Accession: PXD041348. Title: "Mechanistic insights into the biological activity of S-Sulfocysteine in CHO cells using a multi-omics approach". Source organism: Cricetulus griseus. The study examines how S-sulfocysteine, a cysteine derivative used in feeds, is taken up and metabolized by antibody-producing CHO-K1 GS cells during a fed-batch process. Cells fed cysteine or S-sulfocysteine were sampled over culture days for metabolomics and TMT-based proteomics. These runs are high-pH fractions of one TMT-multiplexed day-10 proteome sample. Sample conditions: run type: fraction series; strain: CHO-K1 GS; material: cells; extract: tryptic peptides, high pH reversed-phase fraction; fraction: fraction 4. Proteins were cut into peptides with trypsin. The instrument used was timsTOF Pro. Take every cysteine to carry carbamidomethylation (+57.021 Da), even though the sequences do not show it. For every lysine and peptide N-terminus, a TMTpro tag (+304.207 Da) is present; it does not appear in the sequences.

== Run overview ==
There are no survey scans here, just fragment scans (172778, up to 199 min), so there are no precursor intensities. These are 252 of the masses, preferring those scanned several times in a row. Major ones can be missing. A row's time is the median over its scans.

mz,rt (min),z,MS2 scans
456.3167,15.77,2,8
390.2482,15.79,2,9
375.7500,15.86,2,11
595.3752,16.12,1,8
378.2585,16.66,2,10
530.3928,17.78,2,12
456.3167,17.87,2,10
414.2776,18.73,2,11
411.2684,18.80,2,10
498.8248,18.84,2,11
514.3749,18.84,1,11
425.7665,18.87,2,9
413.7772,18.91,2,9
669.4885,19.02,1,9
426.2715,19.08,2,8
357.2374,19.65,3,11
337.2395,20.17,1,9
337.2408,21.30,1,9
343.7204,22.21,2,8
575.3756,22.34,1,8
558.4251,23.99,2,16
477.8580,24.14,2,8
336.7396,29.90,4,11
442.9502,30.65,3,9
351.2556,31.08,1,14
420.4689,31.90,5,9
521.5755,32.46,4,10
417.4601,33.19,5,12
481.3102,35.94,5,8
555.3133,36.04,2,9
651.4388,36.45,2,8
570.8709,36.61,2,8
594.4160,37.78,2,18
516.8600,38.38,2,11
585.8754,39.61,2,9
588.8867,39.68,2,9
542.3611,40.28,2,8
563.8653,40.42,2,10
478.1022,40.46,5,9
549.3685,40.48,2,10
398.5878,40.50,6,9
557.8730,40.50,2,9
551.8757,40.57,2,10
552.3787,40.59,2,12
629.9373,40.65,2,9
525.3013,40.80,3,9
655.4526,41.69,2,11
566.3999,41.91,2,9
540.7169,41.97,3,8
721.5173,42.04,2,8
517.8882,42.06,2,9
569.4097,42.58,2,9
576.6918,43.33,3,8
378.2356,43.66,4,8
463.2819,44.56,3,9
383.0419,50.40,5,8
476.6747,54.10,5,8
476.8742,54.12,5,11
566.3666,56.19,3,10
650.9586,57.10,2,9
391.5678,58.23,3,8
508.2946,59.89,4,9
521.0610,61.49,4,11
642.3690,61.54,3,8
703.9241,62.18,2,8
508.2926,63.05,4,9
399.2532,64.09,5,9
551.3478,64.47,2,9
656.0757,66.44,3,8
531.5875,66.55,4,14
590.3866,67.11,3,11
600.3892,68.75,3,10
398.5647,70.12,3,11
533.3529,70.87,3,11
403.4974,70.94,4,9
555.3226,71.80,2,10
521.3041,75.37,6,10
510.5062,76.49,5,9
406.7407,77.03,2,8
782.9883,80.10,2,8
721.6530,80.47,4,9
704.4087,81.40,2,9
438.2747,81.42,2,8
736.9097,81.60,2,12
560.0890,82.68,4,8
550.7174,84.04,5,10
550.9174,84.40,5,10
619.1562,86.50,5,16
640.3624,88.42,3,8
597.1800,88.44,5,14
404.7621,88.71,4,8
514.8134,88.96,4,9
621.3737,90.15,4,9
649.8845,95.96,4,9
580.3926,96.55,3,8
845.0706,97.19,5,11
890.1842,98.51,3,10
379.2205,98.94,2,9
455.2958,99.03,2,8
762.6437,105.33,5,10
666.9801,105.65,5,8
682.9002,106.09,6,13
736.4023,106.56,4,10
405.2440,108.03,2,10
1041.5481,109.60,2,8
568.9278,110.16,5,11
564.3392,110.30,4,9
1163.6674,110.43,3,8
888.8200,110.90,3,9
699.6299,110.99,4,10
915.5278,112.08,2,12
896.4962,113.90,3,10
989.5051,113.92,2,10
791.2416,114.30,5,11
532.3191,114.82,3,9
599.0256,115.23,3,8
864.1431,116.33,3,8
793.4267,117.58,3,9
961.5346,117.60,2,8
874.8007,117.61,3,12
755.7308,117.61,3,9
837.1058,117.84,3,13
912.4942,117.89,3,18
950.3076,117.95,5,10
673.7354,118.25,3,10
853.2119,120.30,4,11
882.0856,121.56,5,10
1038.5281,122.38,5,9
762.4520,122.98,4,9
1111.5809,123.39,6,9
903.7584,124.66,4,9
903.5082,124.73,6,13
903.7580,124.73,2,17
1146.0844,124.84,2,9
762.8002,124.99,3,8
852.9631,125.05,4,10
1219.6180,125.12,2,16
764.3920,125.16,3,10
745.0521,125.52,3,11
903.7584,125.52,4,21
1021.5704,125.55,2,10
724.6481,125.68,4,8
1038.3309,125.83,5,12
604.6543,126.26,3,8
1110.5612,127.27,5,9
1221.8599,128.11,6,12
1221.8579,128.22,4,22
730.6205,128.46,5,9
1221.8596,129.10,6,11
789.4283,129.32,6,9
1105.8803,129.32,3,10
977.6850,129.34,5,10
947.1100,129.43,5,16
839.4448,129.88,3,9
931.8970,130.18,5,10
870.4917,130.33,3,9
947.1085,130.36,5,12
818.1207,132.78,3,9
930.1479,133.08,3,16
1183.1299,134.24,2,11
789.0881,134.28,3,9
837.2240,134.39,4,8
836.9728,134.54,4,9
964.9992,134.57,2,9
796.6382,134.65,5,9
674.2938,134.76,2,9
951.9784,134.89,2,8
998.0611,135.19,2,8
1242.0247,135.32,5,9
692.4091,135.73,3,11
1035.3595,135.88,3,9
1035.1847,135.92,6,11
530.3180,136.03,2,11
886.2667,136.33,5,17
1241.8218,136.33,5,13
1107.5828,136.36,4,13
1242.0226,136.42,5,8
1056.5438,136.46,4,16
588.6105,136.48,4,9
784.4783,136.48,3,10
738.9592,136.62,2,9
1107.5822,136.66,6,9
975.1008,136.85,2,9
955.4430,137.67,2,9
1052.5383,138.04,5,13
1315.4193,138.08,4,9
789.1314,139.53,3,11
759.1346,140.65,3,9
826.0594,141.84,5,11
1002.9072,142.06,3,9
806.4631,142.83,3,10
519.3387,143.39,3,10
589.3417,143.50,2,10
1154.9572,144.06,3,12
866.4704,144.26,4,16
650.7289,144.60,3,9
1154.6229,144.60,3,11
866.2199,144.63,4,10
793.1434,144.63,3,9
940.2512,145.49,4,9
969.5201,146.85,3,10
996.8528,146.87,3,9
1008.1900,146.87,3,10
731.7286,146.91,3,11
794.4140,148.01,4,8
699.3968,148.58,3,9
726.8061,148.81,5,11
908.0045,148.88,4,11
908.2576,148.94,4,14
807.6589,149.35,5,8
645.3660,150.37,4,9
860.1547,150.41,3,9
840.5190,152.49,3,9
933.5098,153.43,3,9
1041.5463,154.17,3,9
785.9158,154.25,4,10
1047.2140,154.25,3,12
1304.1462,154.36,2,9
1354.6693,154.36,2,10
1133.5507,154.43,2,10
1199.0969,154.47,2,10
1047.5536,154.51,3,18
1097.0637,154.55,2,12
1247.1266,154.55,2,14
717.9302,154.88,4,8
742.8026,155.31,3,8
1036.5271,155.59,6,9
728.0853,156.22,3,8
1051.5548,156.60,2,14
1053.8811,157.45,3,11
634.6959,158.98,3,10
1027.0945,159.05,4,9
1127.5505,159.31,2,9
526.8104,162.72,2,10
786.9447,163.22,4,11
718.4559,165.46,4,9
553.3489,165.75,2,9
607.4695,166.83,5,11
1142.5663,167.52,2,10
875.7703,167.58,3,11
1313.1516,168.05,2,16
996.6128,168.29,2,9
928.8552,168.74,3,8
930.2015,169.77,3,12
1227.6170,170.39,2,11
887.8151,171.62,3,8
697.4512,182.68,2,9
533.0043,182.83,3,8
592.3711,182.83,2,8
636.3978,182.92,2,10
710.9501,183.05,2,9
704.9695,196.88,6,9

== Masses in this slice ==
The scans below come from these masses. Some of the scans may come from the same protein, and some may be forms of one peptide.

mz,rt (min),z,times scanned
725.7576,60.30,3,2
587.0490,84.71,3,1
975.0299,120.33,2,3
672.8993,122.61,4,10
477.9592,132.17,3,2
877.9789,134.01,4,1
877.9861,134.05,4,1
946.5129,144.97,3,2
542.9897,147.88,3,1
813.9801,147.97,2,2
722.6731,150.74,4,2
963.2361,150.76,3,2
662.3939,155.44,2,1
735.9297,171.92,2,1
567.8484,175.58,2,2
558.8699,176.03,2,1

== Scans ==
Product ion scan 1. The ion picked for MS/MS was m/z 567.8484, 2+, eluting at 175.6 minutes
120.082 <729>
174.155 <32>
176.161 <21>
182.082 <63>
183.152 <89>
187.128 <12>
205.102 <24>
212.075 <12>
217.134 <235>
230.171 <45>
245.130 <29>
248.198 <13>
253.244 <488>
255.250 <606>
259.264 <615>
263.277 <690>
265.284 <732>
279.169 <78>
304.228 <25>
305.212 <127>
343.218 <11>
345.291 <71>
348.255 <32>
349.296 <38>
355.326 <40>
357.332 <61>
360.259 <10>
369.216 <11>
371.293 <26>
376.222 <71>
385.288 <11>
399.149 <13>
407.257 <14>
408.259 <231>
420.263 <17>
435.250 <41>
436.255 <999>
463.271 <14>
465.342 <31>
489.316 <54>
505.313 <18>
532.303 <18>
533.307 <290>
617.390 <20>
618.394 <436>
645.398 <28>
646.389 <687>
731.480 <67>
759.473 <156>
Explained peaks: b1 (436.255); Imm-F (120.082); b3 (646.389); a3 (618.394); b2 (533.307); internal PF-CO (217.134); a1 (408.259); b4 (759.473); cleaved tag (305.212); y2 (279.169); y3 (376.222); a4 (731.480); internal PF (245.130); a2 (505.313)
Plausible peptides: {"MPIIPFL": 0.90}
Protein: Very-long-chain enoyl-CoA reductase (Tecr, A0A8C2MCF6)

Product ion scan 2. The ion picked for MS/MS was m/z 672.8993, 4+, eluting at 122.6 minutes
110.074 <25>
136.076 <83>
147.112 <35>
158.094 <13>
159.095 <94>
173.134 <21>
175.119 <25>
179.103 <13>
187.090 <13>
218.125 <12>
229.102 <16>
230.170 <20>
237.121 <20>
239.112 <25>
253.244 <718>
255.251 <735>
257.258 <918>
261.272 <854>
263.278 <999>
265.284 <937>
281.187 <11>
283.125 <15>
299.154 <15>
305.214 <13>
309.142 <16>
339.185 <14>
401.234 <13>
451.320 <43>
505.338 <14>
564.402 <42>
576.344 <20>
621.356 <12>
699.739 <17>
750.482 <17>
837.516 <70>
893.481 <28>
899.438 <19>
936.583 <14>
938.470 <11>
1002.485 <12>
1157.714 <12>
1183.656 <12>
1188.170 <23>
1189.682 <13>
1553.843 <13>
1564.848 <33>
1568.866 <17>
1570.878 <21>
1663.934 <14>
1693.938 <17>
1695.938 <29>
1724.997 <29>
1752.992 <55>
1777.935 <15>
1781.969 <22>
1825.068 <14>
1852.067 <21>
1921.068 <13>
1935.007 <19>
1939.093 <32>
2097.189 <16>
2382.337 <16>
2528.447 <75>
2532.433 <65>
Explained peaks: Imm-Y (136.076); y4 (837.516); y1 (451.320); y2 (564.402); y3 (750.482); y5 (936.583); b12-NH3 (1921.068); cleaved tag (305.214)
Plausible peptides: {"VENGKIYQNPVSWLK isolated at M+1": 0.25, "VEN(deam)GKIYQNPVSWLK": 0.15, "something else": 0.60}
Either deamidation, or the instrument picked a heavier isotope.
Protein: Ankyrin repeat domain-containing protein 31 isoform X2 (Ankrd31, A0A9J7GMX9), if the peptide is right

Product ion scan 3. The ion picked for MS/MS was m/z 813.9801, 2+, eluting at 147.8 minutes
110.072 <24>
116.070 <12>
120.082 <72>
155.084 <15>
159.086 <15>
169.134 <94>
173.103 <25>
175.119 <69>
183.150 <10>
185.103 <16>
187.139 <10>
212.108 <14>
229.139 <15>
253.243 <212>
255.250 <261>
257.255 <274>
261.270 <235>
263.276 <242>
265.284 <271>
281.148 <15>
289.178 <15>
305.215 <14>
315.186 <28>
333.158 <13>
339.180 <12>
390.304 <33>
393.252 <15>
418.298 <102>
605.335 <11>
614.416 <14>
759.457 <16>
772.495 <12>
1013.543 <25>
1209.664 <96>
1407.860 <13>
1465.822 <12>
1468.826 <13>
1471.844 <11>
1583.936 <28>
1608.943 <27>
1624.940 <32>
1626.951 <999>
Explained peaks: precursor (1626.951); b1 (418.298); y11 (1209.664); Imm-F (120.082); y1 (175.119); a1 (390.304); y9 (1013.543); b3 (614.416); cleaved tag (305.215); b5 (772.495); y11^2+ (605.335)
Plausible peptides: {"LPVGTTATLFFR": 0.90}
Protein: Very-long-chain enoyl-CoA reductase (Tecr, A0A8C2MCF6)

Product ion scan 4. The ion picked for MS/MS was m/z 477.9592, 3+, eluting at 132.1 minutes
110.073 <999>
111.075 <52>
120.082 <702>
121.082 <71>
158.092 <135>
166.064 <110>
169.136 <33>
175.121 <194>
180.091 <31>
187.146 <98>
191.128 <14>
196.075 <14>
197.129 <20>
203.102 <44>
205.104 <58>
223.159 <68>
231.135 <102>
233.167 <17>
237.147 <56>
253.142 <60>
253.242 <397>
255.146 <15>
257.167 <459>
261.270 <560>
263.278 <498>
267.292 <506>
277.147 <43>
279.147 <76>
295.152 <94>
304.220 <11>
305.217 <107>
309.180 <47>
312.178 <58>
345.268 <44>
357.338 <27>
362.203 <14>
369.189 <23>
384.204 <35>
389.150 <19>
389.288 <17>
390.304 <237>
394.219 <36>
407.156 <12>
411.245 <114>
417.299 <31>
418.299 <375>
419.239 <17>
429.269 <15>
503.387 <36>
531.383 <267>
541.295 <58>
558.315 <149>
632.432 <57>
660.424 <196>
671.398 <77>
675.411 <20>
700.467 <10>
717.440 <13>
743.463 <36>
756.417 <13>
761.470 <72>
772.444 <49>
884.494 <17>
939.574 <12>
Explained peaks: Imm-H (110.073); Imm-F (120.082); b1 (418.299); b2 (531.383); a1 (390.304); b3 (660.424); y1 (175.121); y4 (558.315); y1-NH3 (158.092); y3 (411.245); cleaved tag (305.217); y2-NH3 (295.152); y5 (671.398); b4 (761.470); y2 (312.178); a3 (632.432); Imm-H iso1 (111.075); y6 (772.444); a2 (503.387); b4-H2O (743.463); y3-NH3 (394.219); internal FVH (384.204)
Plausible peptides: {"LLETLFVHR": 0.99}
Protein: Very-long-chain enoyl-CoA reductase (Tecr, A0A8C2MCF6)

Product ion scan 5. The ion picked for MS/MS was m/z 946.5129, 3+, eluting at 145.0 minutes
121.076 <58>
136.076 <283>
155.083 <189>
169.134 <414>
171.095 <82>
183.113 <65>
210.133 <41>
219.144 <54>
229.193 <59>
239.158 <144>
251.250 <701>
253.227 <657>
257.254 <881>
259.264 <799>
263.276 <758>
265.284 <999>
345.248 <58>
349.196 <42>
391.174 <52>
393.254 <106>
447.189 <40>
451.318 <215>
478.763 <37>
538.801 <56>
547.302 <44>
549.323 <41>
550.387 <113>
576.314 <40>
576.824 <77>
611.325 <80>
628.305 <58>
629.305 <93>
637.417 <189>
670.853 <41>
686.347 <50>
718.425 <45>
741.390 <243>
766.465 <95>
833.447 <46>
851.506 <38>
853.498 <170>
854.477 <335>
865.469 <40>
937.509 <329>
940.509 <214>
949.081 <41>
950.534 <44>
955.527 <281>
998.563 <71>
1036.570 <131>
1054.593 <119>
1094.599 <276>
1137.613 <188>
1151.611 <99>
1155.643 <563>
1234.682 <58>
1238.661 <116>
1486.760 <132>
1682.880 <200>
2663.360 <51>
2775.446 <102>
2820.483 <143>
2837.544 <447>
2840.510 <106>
Explained peaks: b7 (1155.643); b4 (854.477); b5-H2O (937.509); Imm-Y (136.076); b5 (955.527); y8 (1094.599); b3 (741.390); y1 (451.318); y6 (940.509); y14 (1682.880); y3 (637.417); b7-H2O (1137.613); y5 (853.498); y12 (1486.760); b6-H2O (1036.570); b6 (1054.593); y10 (1238.661); y2 (550.387); y9 (1151.611); y4 (766.465); y10-NH3^2+ (611.325); b2 (628.305); b8-H2O (1234.682); y8-H2O^2+ (538.801); y14-NH3^2+ (833.447); y9^2+ (576.314)
Plausible peptides: {"CYLITVTPVFTSGPGSSESVK": 0.99}
Protein: Interleukin-6 receptor subunit beta (Il6st, G3HHX0)

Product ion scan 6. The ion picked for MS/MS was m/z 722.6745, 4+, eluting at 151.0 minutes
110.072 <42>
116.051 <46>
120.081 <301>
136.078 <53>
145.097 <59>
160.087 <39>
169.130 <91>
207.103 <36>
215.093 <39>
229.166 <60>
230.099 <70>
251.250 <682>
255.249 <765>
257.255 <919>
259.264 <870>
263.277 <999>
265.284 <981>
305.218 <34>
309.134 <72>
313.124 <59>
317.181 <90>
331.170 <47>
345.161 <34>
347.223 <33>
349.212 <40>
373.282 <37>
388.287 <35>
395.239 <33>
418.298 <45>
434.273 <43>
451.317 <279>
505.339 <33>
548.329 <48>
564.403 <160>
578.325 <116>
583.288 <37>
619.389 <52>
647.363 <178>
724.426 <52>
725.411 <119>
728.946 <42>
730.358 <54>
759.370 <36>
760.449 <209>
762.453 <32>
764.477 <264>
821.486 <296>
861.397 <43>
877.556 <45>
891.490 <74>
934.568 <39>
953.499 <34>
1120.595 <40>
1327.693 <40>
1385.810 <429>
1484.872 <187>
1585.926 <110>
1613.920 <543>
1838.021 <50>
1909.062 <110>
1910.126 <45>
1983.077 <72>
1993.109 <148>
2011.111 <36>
Explained peaks: b8 (1613.920); b6 (1385.810); Imm-F (120.081); y1 (451.317); y4 (764.477); b7 (1484.872); y2 (564.403); b12-H2O (1993.109); b3 (725.411); b2 (578.325); a8 (1585.926); y5 (877.556); b1 (418.298); b12 (2011.111); b5 (953.499); y3^2+ (347.223)
Plausible peptides: {"LCFLDKVEPQATIAEIK": 0.99}
Protein: Very-long-chain enoyl-CoA reductase (Tecr, A0A8C2MCF6)
Likely co-fragmented peptide: ENVIMTQILPCIK [z=3] - b3 (647.363); y3 (724.426); b4 (760.449); y4 (821.486); b5 (891.490); y5 (934.568); b7 (1120.595)

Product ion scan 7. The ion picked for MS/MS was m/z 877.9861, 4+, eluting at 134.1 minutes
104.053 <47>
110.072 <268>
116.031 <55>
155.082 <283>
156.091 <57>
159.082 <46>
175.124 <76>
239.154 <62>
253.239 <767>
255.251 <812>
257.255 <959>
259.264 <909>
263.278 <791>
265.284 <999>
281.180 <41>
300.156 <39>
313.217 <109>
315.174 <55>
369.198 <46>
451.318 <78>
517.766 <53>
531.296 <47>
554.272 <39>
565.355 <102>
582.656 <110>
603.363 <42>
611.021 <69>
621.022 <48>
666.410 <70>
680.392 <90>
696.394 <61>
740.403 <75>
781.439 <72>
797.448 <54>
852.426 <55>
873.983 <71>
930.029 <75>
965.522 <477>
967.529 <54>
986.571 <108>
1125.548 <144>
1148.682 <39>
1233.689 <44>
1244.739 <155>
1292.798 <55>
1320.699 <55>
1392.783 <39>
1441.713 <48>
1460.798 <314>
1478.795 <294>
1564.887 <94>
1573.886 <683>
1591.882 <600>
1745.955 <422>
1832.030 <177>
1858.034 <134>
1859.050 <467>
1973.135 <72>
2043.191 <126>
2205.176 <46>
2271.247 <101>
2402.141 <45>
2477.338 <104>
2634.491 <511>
Explained peaks: b13-H2O (1573.886); b13 (1591.882); y6 (965.522); b16 (1859.050); b15 (1745.955); b12-H2O (1460.798); b12 (1478.795); Imm-H (110.072); y7 (1125.548); b18 (2043.191); b15^3+ (582.656); b17^2+ (986.571); y2 (565.355); b20 (2271.247); y1 (451.318); b16^2+ (930.029); y4 (781.439); y13-NH3^2+ (873.983); y3 (666.410); b11^2+ (696.394); b13^3+ (531.296); b9 (1233.689); internal ALD (300.156); y7-H2O^2+ (554.272)
Plausible peptides: {"QVASHVGLHSASIPGILALDLCPSDTNK": 0.99}
Protein: Pre-mRNA-processing factor 19 (Prpf19, A0A9J7JIS8)

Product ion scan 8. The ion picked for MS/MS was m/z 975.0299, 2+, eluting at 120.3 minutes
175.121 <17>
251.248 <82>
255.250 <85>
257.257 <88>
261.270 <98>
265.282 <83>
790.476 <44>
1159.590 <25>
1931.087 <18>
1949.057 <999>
Explained peaks: precursor (1949.057); b4 (790.476); y10 (1159.590); y1 (175.121)
Plausible peptides: {"IWSVPNTSCVQVVR": 0.60, "something else": 0.40}
Protein: Pre-mRNA-processing factor 19 (Prpf19, A0A9J7JIS8), if the peptide is right

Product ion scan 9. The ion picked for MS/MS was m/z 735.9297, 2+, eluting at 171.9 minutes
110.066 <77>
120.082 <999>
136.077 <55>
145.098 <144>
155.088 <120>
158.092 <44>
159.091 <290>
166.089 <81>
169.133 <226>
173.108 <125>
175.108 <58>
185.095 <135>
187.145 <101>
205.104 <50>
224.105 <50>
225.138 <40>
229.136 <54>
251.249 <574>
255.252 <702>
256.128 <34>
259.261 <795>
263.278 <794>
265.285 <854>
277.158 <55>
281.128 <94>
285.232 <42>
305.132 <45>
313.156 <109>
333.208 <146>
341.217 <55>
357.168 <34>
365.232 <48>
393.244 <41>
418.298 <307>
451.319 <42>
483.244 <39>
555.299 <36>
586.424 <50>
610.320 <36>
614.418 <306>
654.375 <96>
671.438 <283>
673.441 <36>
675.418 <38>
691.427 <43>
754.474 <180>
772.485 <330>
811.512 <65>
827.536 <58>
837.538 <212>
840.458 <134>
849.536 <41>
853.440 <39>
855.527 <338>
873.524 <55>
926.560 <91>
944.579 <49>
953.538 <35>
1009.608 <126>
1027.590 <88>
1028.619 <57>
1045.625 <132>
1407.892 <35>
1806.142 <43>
Relative to scan 3, the neutral mass is about 156.10 Da lighter. Shared peaks include that scan's b1, b3 and b5.
Explained peaks: Imm-F (120.082); b6-H2O (855.527); b5 (772.485); b1 (418.298); b3 (614.418); b4 (671.438); b5-H2O (754.474); b8 (1045.625); y2 (313.156); b7-H2O (926.560); y1 (166.089); b6 (873.524); a3 (586.424); b7 (944.579)
Plausible peptides: {"LPVGTTATLFF": 0.99}
Protein: Very-long-chain enoyl-CoA reductase (Tecr, A0A8C2MCF6)

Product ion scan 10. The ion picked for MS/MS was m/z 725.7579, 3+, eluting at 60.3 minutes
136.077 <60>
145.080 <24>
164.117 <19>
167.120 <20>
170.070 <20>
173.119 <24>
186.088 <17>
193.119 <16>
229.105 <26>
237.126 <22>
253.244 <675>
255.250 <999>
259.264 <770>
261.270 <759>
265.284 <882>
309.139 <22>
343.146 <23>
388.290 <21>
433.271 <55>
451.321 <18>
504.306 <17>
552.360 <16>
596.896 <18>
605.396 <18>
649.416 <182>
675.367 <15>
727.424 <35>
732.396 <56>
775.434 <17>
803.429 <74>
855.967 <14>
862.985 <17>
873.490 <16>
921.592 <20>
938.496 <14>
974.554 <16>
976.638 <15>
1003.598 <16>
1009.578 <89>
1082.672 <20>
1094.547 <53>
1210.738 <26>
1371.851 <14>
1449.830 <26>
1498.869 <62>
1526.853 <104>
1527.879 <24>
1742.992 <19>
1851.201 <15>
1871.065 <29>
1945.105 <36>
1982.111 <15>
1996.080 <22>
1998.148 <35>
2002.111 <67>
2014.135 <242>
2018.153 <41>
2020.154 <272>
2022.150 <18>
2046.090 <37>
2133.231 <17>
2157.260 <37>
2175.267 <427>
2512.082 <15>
Explained peaks: precursor (2175.267); y3 (649.416); b9 (1526.853); b6 (803.429); Imm-Y (136.077); b5 (732.396); b1 (433.271); b8 (1094.547); y11 (1742.992); y5^2+ (605.396); y1 (451.321); a6 (775.434); b2 (504.306); b11^2+ (862.985); y2 (552.360); b4 (675.367)
Plausible peptides: {"QANGGAYQKPTK": 0.90}
Protein: Syndecan-1 (SDC1, P47951)

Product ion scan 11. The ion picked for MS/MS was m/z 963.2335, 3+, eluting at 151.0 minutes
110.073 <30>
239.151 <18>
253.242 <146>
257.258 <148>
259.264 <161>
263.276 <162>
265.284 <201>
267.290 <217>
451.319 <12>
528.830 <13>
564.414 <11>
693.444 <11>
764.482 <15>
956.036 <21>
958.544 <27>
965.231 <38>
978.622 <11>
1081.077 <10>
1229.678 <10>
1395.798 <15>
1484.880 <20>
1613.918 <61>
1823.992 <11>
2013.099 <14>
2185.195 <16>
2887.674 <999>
Same neutral mass as scan 6, at another charge and at about the same time. The peaks in common include scan 6's b7, b8, y1 and y4.
Explained peaks: precursor (2887.674); b8 (1613.918); b7 (1484.880); y4 (764.482); y1 (451.319); y6 (978.622); y3 (693.444)
Plausible peptides: {"LCFLDKVEPQATIAEIK": 0.90}
Protein: Very-long-chain enoyl-CoA reductase (Tecr, A0A8C2MCF6)

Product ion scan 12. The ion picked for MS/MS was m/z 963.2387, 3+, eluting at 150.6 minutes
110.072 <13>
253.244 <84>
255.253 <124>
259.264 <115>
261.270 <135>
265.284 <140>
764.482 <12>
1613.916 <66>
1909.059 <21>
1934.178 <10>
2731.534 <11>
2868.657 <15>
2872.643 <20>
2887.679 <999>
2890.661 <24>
Explained peaks: precursor (2887.679); b8 (1613.916); y4 (764.482)
Plausible peptides: {"LCFLDKVEPQATIAEIK": 0.60, "something else": 0.40}
Protein: Very-long-chain enoyl-CoA reductase (Tecr, A0A8C2MCF6), if the peptide is right

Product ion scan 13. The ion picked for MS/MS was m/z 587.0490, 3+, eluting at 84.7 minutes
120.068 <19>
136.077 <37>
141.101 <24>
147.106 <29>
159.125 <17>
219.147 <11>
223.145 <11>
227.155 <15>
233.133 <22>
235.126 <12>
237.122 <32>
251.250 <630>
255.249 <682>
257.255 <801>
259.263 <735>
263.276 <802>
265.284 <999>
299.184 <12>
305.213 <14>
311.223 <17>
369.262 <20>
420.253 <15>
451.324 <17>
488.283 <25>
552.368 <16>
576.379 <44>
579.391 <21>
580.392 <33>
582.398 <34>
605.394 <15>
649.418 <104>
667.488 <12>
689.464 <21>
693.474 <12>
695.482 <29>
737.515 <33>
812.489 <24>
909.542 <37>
Explained peaks: y3 (649.418); Imm-Y (136.077); y5 (909.542); b1 (737.515); y4 (812.489); b1^2+ (369.262); y1 (451.324); y2 (552.368); cleaved tag (305.213)
Plausible peptides: {"KIPYPTK": 0.90}
Protein: Very-long-chain enoyl-CoA reductase (Tecr, A0A8C2MCF6)

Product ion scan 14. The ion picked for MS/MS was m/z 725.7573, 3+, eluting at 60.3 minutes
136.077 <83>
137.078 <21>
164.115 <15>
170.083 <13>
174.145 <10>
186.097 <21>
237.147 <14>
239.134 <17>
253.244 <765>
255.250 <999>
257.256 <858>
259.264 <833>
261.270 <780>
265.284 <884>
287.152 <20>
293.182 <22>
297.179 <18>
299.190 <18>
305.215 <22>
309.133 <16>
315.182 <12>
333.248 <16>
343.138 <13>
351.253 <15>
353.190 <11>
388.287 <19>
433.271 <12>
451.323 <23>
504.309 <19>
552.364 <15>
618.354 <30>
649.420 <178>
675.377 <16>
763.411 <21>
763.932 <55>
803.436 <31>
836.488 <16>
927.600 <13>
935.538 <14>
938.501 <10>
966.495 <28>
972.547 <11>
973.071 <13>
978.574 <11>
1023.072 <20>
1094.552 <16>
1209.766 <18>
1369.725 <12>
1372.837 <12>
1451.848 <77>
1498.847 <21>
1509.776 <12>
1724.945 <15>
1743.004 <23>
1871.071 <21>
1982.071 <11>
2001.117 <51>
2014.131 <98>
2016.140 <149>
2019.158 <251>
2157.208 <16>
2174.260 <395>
The same precursor as scan 10 and at about the same time. Recurring here: scan 10's b2, b4, b6, b8, y1, y2, y3 and y11.
Explained peaks: y3 (649.420); Imm-Y (136.077); b9^2+ (763.932); b6 (803.436); b3 (618.354); b7 (966.495); y1 (451.323); y11 (1743.004); cleaved tag (305.215); b2 (504.309); y5 (1209.766); y10^2+ (836.488); b4 (675.377); b8 (1094.552); b11 (1724.945); y2 (552.364); b1 (433.271); y6 (1372.837); a7 (938.501)
Plausible peptides: {"QANGGAYQKPTK": 0.90}
Protein: Syndecan-1 (SDC1, P47951)

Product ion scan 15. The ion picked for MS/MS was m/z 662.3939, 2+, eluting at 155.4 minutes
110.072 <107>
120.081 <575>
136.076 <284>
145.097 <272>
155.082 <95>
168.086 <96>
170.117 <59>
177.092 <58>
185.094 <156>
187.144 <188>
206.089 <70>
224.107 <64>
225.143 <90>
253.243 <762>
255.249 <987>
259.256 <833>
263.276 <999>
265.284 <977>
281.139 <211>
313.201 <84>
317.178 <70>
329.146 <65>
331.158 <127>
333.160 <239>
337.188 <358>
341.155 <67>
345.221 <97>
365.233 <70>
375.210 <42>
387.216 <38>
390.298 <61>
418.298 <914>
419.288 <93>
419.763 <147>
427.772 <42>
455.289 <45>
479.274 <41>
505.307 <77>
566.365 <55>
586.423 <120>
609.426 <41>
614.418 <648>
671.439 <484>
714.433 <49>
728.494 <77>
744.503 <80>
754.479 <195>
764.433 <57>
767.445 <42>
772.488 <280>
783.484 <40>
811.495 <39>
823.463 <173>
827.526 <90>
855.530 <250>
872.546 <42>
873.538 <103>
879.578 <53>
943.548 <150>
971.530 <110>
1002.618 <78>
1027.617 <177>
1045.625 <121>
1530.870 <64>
Compared with scan 9, the neutral mass is about 147.07 Da lighter. Recurring here: scan 9's b1, b3, b4, b5, b6 and b8.
Explained peaks: b1 (418.298); b3 (614.418); Imm-F (120.081); b4 (671.439); b5 (772.488); b6-H2O (855.530); b5-H2O (754.479); b8-H2O (1027.617); internal GTTA (331.158); b8 (1045.625); a3 (586.423); b6 (873.538); a1 (390.298)
Plausible peptides: {"LPVGTTATLF": 0.99}
Protein: Very-long-chain enoyl-CoA reductase (Tecr, A0A8C2MCF6)

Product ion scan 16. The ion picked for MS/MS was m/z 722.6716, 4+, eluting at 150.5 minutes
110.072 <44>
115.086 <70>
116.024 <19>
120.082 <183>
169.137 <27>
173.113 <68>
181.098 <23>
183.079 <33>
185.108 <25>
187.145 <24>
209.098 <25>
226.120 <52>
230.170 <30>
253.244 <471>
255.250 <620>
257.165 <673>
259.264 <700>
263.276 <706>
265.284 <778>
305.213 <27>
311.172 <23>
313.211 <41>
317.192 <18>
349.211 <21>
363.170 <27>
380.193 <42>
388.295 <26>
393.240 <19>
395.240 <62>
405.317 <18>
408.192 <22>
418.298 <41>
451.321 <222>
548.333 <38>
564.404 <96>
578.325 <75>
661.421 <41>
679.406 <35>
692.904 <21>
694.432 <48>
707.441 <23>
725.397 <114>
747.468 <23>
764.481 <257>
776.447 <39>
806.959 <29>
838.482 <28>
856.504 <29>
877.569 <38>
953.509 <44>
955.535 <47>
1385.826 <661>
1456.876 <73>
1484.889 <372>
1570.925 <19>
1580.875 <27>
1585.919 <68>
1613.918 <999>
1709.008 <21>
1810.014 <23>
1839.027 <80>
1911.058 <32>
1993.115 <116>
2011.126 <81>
The same precursor as scan 6 and at about the same time. Shared peaks include scan 6's b6, b7, b8, b12, y1, y2, y4 and y5.
Explained peaks: b8 (1613.918); b6 (1385.826); b7 (1484.889); y4 (764.481); y1 (451.321); Imm-F (120.082); b12-H2O (1993.115); b3 (725.397); y2 (564.404); b12 (2011.126); b10 (1839.027); b2 (578.325); a7 (1456.876); a8 (1585.919); b11^2+ (955.535); b5 (953.509); internal LDK (661.421); b1 (418.298); internal DKVE (776.447); y5 (877.569); b4 (838.482); cleaved tag (305.213); y4-NH3 (747.468)
Plausible peptides: {"LCFLDKVEPQATIAEIK": 0.99}
Protein: Very-long-chain enoyl-CoA reductase (Tecr, A0A8C2MCF6)

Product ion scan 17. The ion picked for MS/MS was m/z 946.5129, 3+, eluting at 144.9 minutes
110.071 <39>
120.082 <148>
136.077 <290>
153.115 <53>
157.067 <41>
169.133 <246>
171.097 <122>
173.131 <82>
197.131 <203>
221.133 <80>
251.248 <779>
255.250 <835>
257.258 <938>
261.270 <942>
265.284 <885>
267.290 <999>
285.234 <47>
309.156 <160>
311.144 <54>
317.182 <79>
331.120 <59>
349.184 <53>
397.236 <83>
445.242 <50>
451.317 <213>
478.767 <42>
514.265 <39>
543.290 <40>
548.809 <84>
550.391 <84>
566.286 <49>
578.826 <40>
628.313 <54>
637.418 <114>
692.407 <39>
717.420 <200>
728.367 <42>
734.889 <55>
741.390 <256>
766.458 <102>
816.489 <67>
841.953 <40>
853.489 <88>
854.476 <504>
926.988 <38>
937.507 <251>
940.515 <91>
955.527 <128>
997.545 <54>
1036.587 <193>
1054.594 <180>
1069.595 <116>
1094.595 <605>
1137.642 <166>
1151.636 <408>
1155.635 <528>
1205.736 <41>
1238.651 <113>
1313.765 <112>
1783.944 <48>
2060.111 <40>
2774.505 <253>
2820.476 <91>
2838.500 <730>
Same precursor as scan 5 and at about the same time. Recurring here: scan 5's y2, y3, y4, y5, y6, y8, y9 and y10.
Explained peaks: y8 (1094.595); b7 (1155.635); b4 (854.476); y9 (1151.636); Imm-Y (136.077); b3 (741.390); b5-H2O (937.507); y1 (451.317); b6-H2O (1036.587); b6 (1054.594); b7-H2O (1137.642); Imm-F (120.082); b5 (955.527); y3 (637.418); y10 (1238.651); y4 (766.458); y6 (940.515); y5 (853.489); y2 (550.391); y12-H2O^2+ (734.889); b2 (628.313); y7 (997.545); internal TPVF (445.242); y15 (1783.944); y14^2+ (841.953)
Plausible peptides: {"CYLITVTPVFTSGPGSSESVK": 0.99}
Protein: Interleukin-6 receptor subunit beta (Il6st, G3HHX0)

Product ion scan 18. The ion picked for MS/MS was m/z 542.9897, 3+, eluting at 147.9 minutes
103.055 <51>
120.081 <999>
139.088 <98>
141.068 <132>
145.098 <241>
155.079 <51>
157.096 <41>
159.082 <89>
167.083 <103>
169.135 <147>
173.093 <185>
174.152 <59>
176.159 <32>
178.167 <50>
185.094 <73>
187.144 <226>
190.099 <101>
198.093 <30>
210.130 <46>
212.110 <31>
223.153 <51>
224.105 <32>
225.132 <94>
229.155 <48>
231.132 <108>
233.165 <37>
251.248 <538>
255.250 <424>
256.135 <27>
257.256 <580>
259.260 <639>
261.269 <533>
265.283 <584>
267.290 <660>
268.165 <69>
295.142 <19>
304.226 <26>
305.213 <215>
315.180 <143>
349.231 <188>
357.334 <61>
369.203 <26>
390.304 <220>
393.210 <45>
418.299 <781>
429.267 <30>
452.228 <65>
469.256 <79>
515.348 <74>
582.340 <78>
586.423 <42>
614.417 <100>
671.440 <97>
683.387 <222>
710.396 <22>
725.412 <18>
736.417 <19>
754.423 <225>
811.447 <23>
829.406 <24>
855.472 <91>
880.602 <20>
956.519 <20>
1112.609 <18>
Compared with scan 9, the neutral mass is about 156.10 Da heavier. Recurring here: that scan's b1, b3 and b4. Shifted by that mass: that scan's y2 to 469.256 (y3 here).
Explained peaks: Imm-F (120.081); b1 (418.299); y6 (754.423); y5 (683.387); a1 (390.304); cleaved tag (305.213); b3 (614.417); b4 (671.440); y7 (855.472); y3 (469.256); y4 (582.340); b2 (515.348); y3-NH3 (452.228); a3 (586.423); y6-NH3^2+ (369.203); y8 (956.519); y6-H2O (736.417); y10 (1112.609)
Plausible peptides: {"LPVGTTATLFFR": 0.99}
Protein: Very-long-chain enoyl-CoA reductase (Tecr, A0A8C2MCF6)

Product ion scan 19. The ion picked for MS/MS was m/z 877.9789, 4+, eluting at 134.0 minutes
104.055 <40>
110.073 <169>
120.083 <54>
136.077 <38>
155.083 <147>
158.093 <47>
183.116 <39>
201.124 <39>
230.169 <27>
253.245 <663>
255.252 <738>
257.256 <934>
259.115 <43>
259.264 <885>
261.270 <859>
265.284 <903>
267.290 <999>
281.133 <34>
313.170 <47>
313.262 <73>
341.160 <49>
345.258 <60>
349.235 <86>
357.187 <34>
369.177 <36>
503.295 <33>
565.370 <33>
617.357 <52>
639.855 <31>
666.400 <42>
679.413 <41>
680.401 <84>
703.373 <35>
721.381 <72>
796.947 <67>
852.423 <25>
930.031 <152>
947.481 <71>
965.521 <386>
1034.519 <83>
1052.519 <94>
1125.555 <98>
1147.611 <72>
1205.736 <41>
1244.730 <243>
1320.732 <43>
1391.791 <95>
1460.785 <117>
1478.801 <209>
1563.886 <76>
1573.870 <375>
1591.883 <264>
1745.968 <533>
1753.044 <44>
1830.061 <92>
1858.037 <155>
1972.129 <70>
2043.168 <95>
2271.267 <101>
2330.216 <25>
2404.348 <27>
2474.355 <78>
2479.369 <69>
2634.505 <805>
The same precursor as scan 7 and at about the same time. Recurring here: that scan's b13, b15, b16^2+, b18, b20, y3, y6 and y7.
Explained peaks: b15 (1745.968); y6 (965.521); b13-H2O (1573.870); b13 (1591.883); b12 (1478.801); Imm-H (110.073); b16^2+ (930.031); b12-H2O (1460.785); b20 (2271.267); y7 (1125.555); b18 (2043.168); b11 (1391.791); a13 (1563.886); b17 (1972.129); b9^2+ (617.357); b10 (1320.732); y3 (666.400); y2 (565.370)
Plausible peptides: {"QVASHVGLHSASIPGILALDLCPSDTNK": 0.99}
Protein: Pre-mRNA-processing factor 19 (Prpf19, A0A9J7JIS8)

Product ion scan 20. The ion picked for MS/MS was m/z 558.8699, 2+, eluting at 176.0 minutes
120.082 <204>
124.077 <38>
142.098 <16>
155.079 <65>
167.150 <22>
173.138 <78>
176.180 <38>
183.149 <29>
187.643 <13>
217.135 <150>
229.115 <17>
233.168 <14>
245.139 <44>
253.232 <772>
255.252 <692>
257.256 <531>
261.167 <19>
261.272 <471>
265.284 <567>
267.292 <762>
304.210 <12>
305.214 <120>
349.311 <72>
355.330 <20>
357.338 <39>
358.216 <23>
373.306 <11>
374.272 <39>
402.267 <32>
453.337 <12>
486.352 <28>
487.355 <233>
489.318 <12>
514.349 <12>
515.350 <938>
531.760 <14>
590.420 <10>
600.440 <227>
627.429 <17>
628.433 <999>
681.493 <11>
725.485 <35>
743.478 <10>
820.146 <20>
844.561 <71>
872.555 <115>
Explained peaks: b3 (628.433); b2 (515.350); a2 (487.355); a3 (600.440); Imm-F (120.082); cleaved tag (305.214); b5 (872.555); a5 (844.561); a1 (374.272); b4 (725.485); b1 (402.267)
Plausible peptides: {"PIIPFLL": 0.85, "something else": 0.15}
Protein: Very-long-chain enoyl-CoA reductase (Tecr, A0A8C2MCF6)

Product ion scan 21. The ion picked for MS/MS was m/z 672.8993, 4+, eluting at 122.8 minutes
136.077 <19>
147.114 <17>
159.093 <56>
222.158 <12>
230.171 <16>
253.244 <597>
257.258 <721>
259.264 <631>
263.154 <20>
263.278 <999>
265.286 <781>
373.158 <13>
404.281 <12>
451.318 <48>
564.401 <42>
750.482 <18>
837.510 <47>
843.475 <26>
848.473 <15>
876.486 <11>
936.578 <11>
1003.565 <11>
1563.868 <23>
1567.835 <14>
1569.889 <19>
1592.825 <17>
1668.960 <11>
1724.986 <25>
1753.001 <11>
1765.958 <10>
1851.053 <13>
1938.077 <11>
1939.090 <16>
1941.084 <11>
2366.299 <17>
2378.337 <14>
Explained peaks: Imm-W (159.093); y1 (451.318); y4 (837.510); y2 (564.401); Imm-Y (136.077); y3 (750.482); b12 iso1 (1939.090); b11 (1851.053); b1 (404.281); b12 (1938.077); y5 (936.578)
Plausible peptides: {"VENGKIYQNPVSWLK isolated at M+1": 0.90}
Protein: Ankyrin repeat domain-containing protein 31 isoform X2 (Ankrd31, A0A9J7GMX9)

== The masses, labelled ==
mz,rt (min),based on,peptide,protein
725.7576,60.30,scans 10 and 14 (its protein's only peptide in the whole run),QANGGAYQKPTK,SDC1 (rests on one peptide)
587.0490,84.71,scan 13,KIPYPTK,Tecr
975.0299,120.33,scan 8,IWSVPNTSCVQVVR (uncertain),"Prpf19, if the peptide is right"
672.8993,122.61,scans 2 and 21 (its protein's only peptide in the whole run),VENGKIYQNPVSWLK isolated at M+1,Ankrd31 (rests on one peptide)
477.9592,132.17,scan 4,LLETLFVHR,Tecr
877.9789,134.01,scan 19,QVASHVGLHSASIPGILALDLCPSDTNK,Prpf19
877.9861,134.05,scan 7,QVASHVGLHSASIPGILALDLCPSDTNK,Prpf19
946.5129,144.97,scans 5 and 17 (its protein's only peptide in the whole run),CYLITVTPVFTSGPGSSESVK,Il6st (rests on one peptide)
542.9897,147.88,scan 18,LPVGTTATLFFR,Tecr
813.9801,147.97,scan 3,LPVGTTATLFFR,Tecr
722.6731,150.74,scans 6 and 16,LCFLDKVEPQATIAEIK,Tecr
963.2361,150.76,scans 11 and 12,LCFLDKVEPQATIAEIK,Tecr
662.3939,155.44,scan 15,LPVGTTATLF,Tecr
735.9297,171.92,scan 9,LPVGTTATLFF,Tecr
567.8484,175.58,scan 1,MPIIPFL,Tecr
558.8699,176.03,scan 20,PIIPFLL,Tecr

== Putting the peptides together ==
- Scans 1, 3, 4, 6, 9, 11, 13, 15, 16, 18 and 20: 8 peptides of Very-long-chain enoyl-CoA reductase (Tecr, A0A8C2MCF6). These scans cover residues 17-33, 68-79, 142-150, 227-233 and 301-308 of its 308 residues. Scan 12 may belong here too.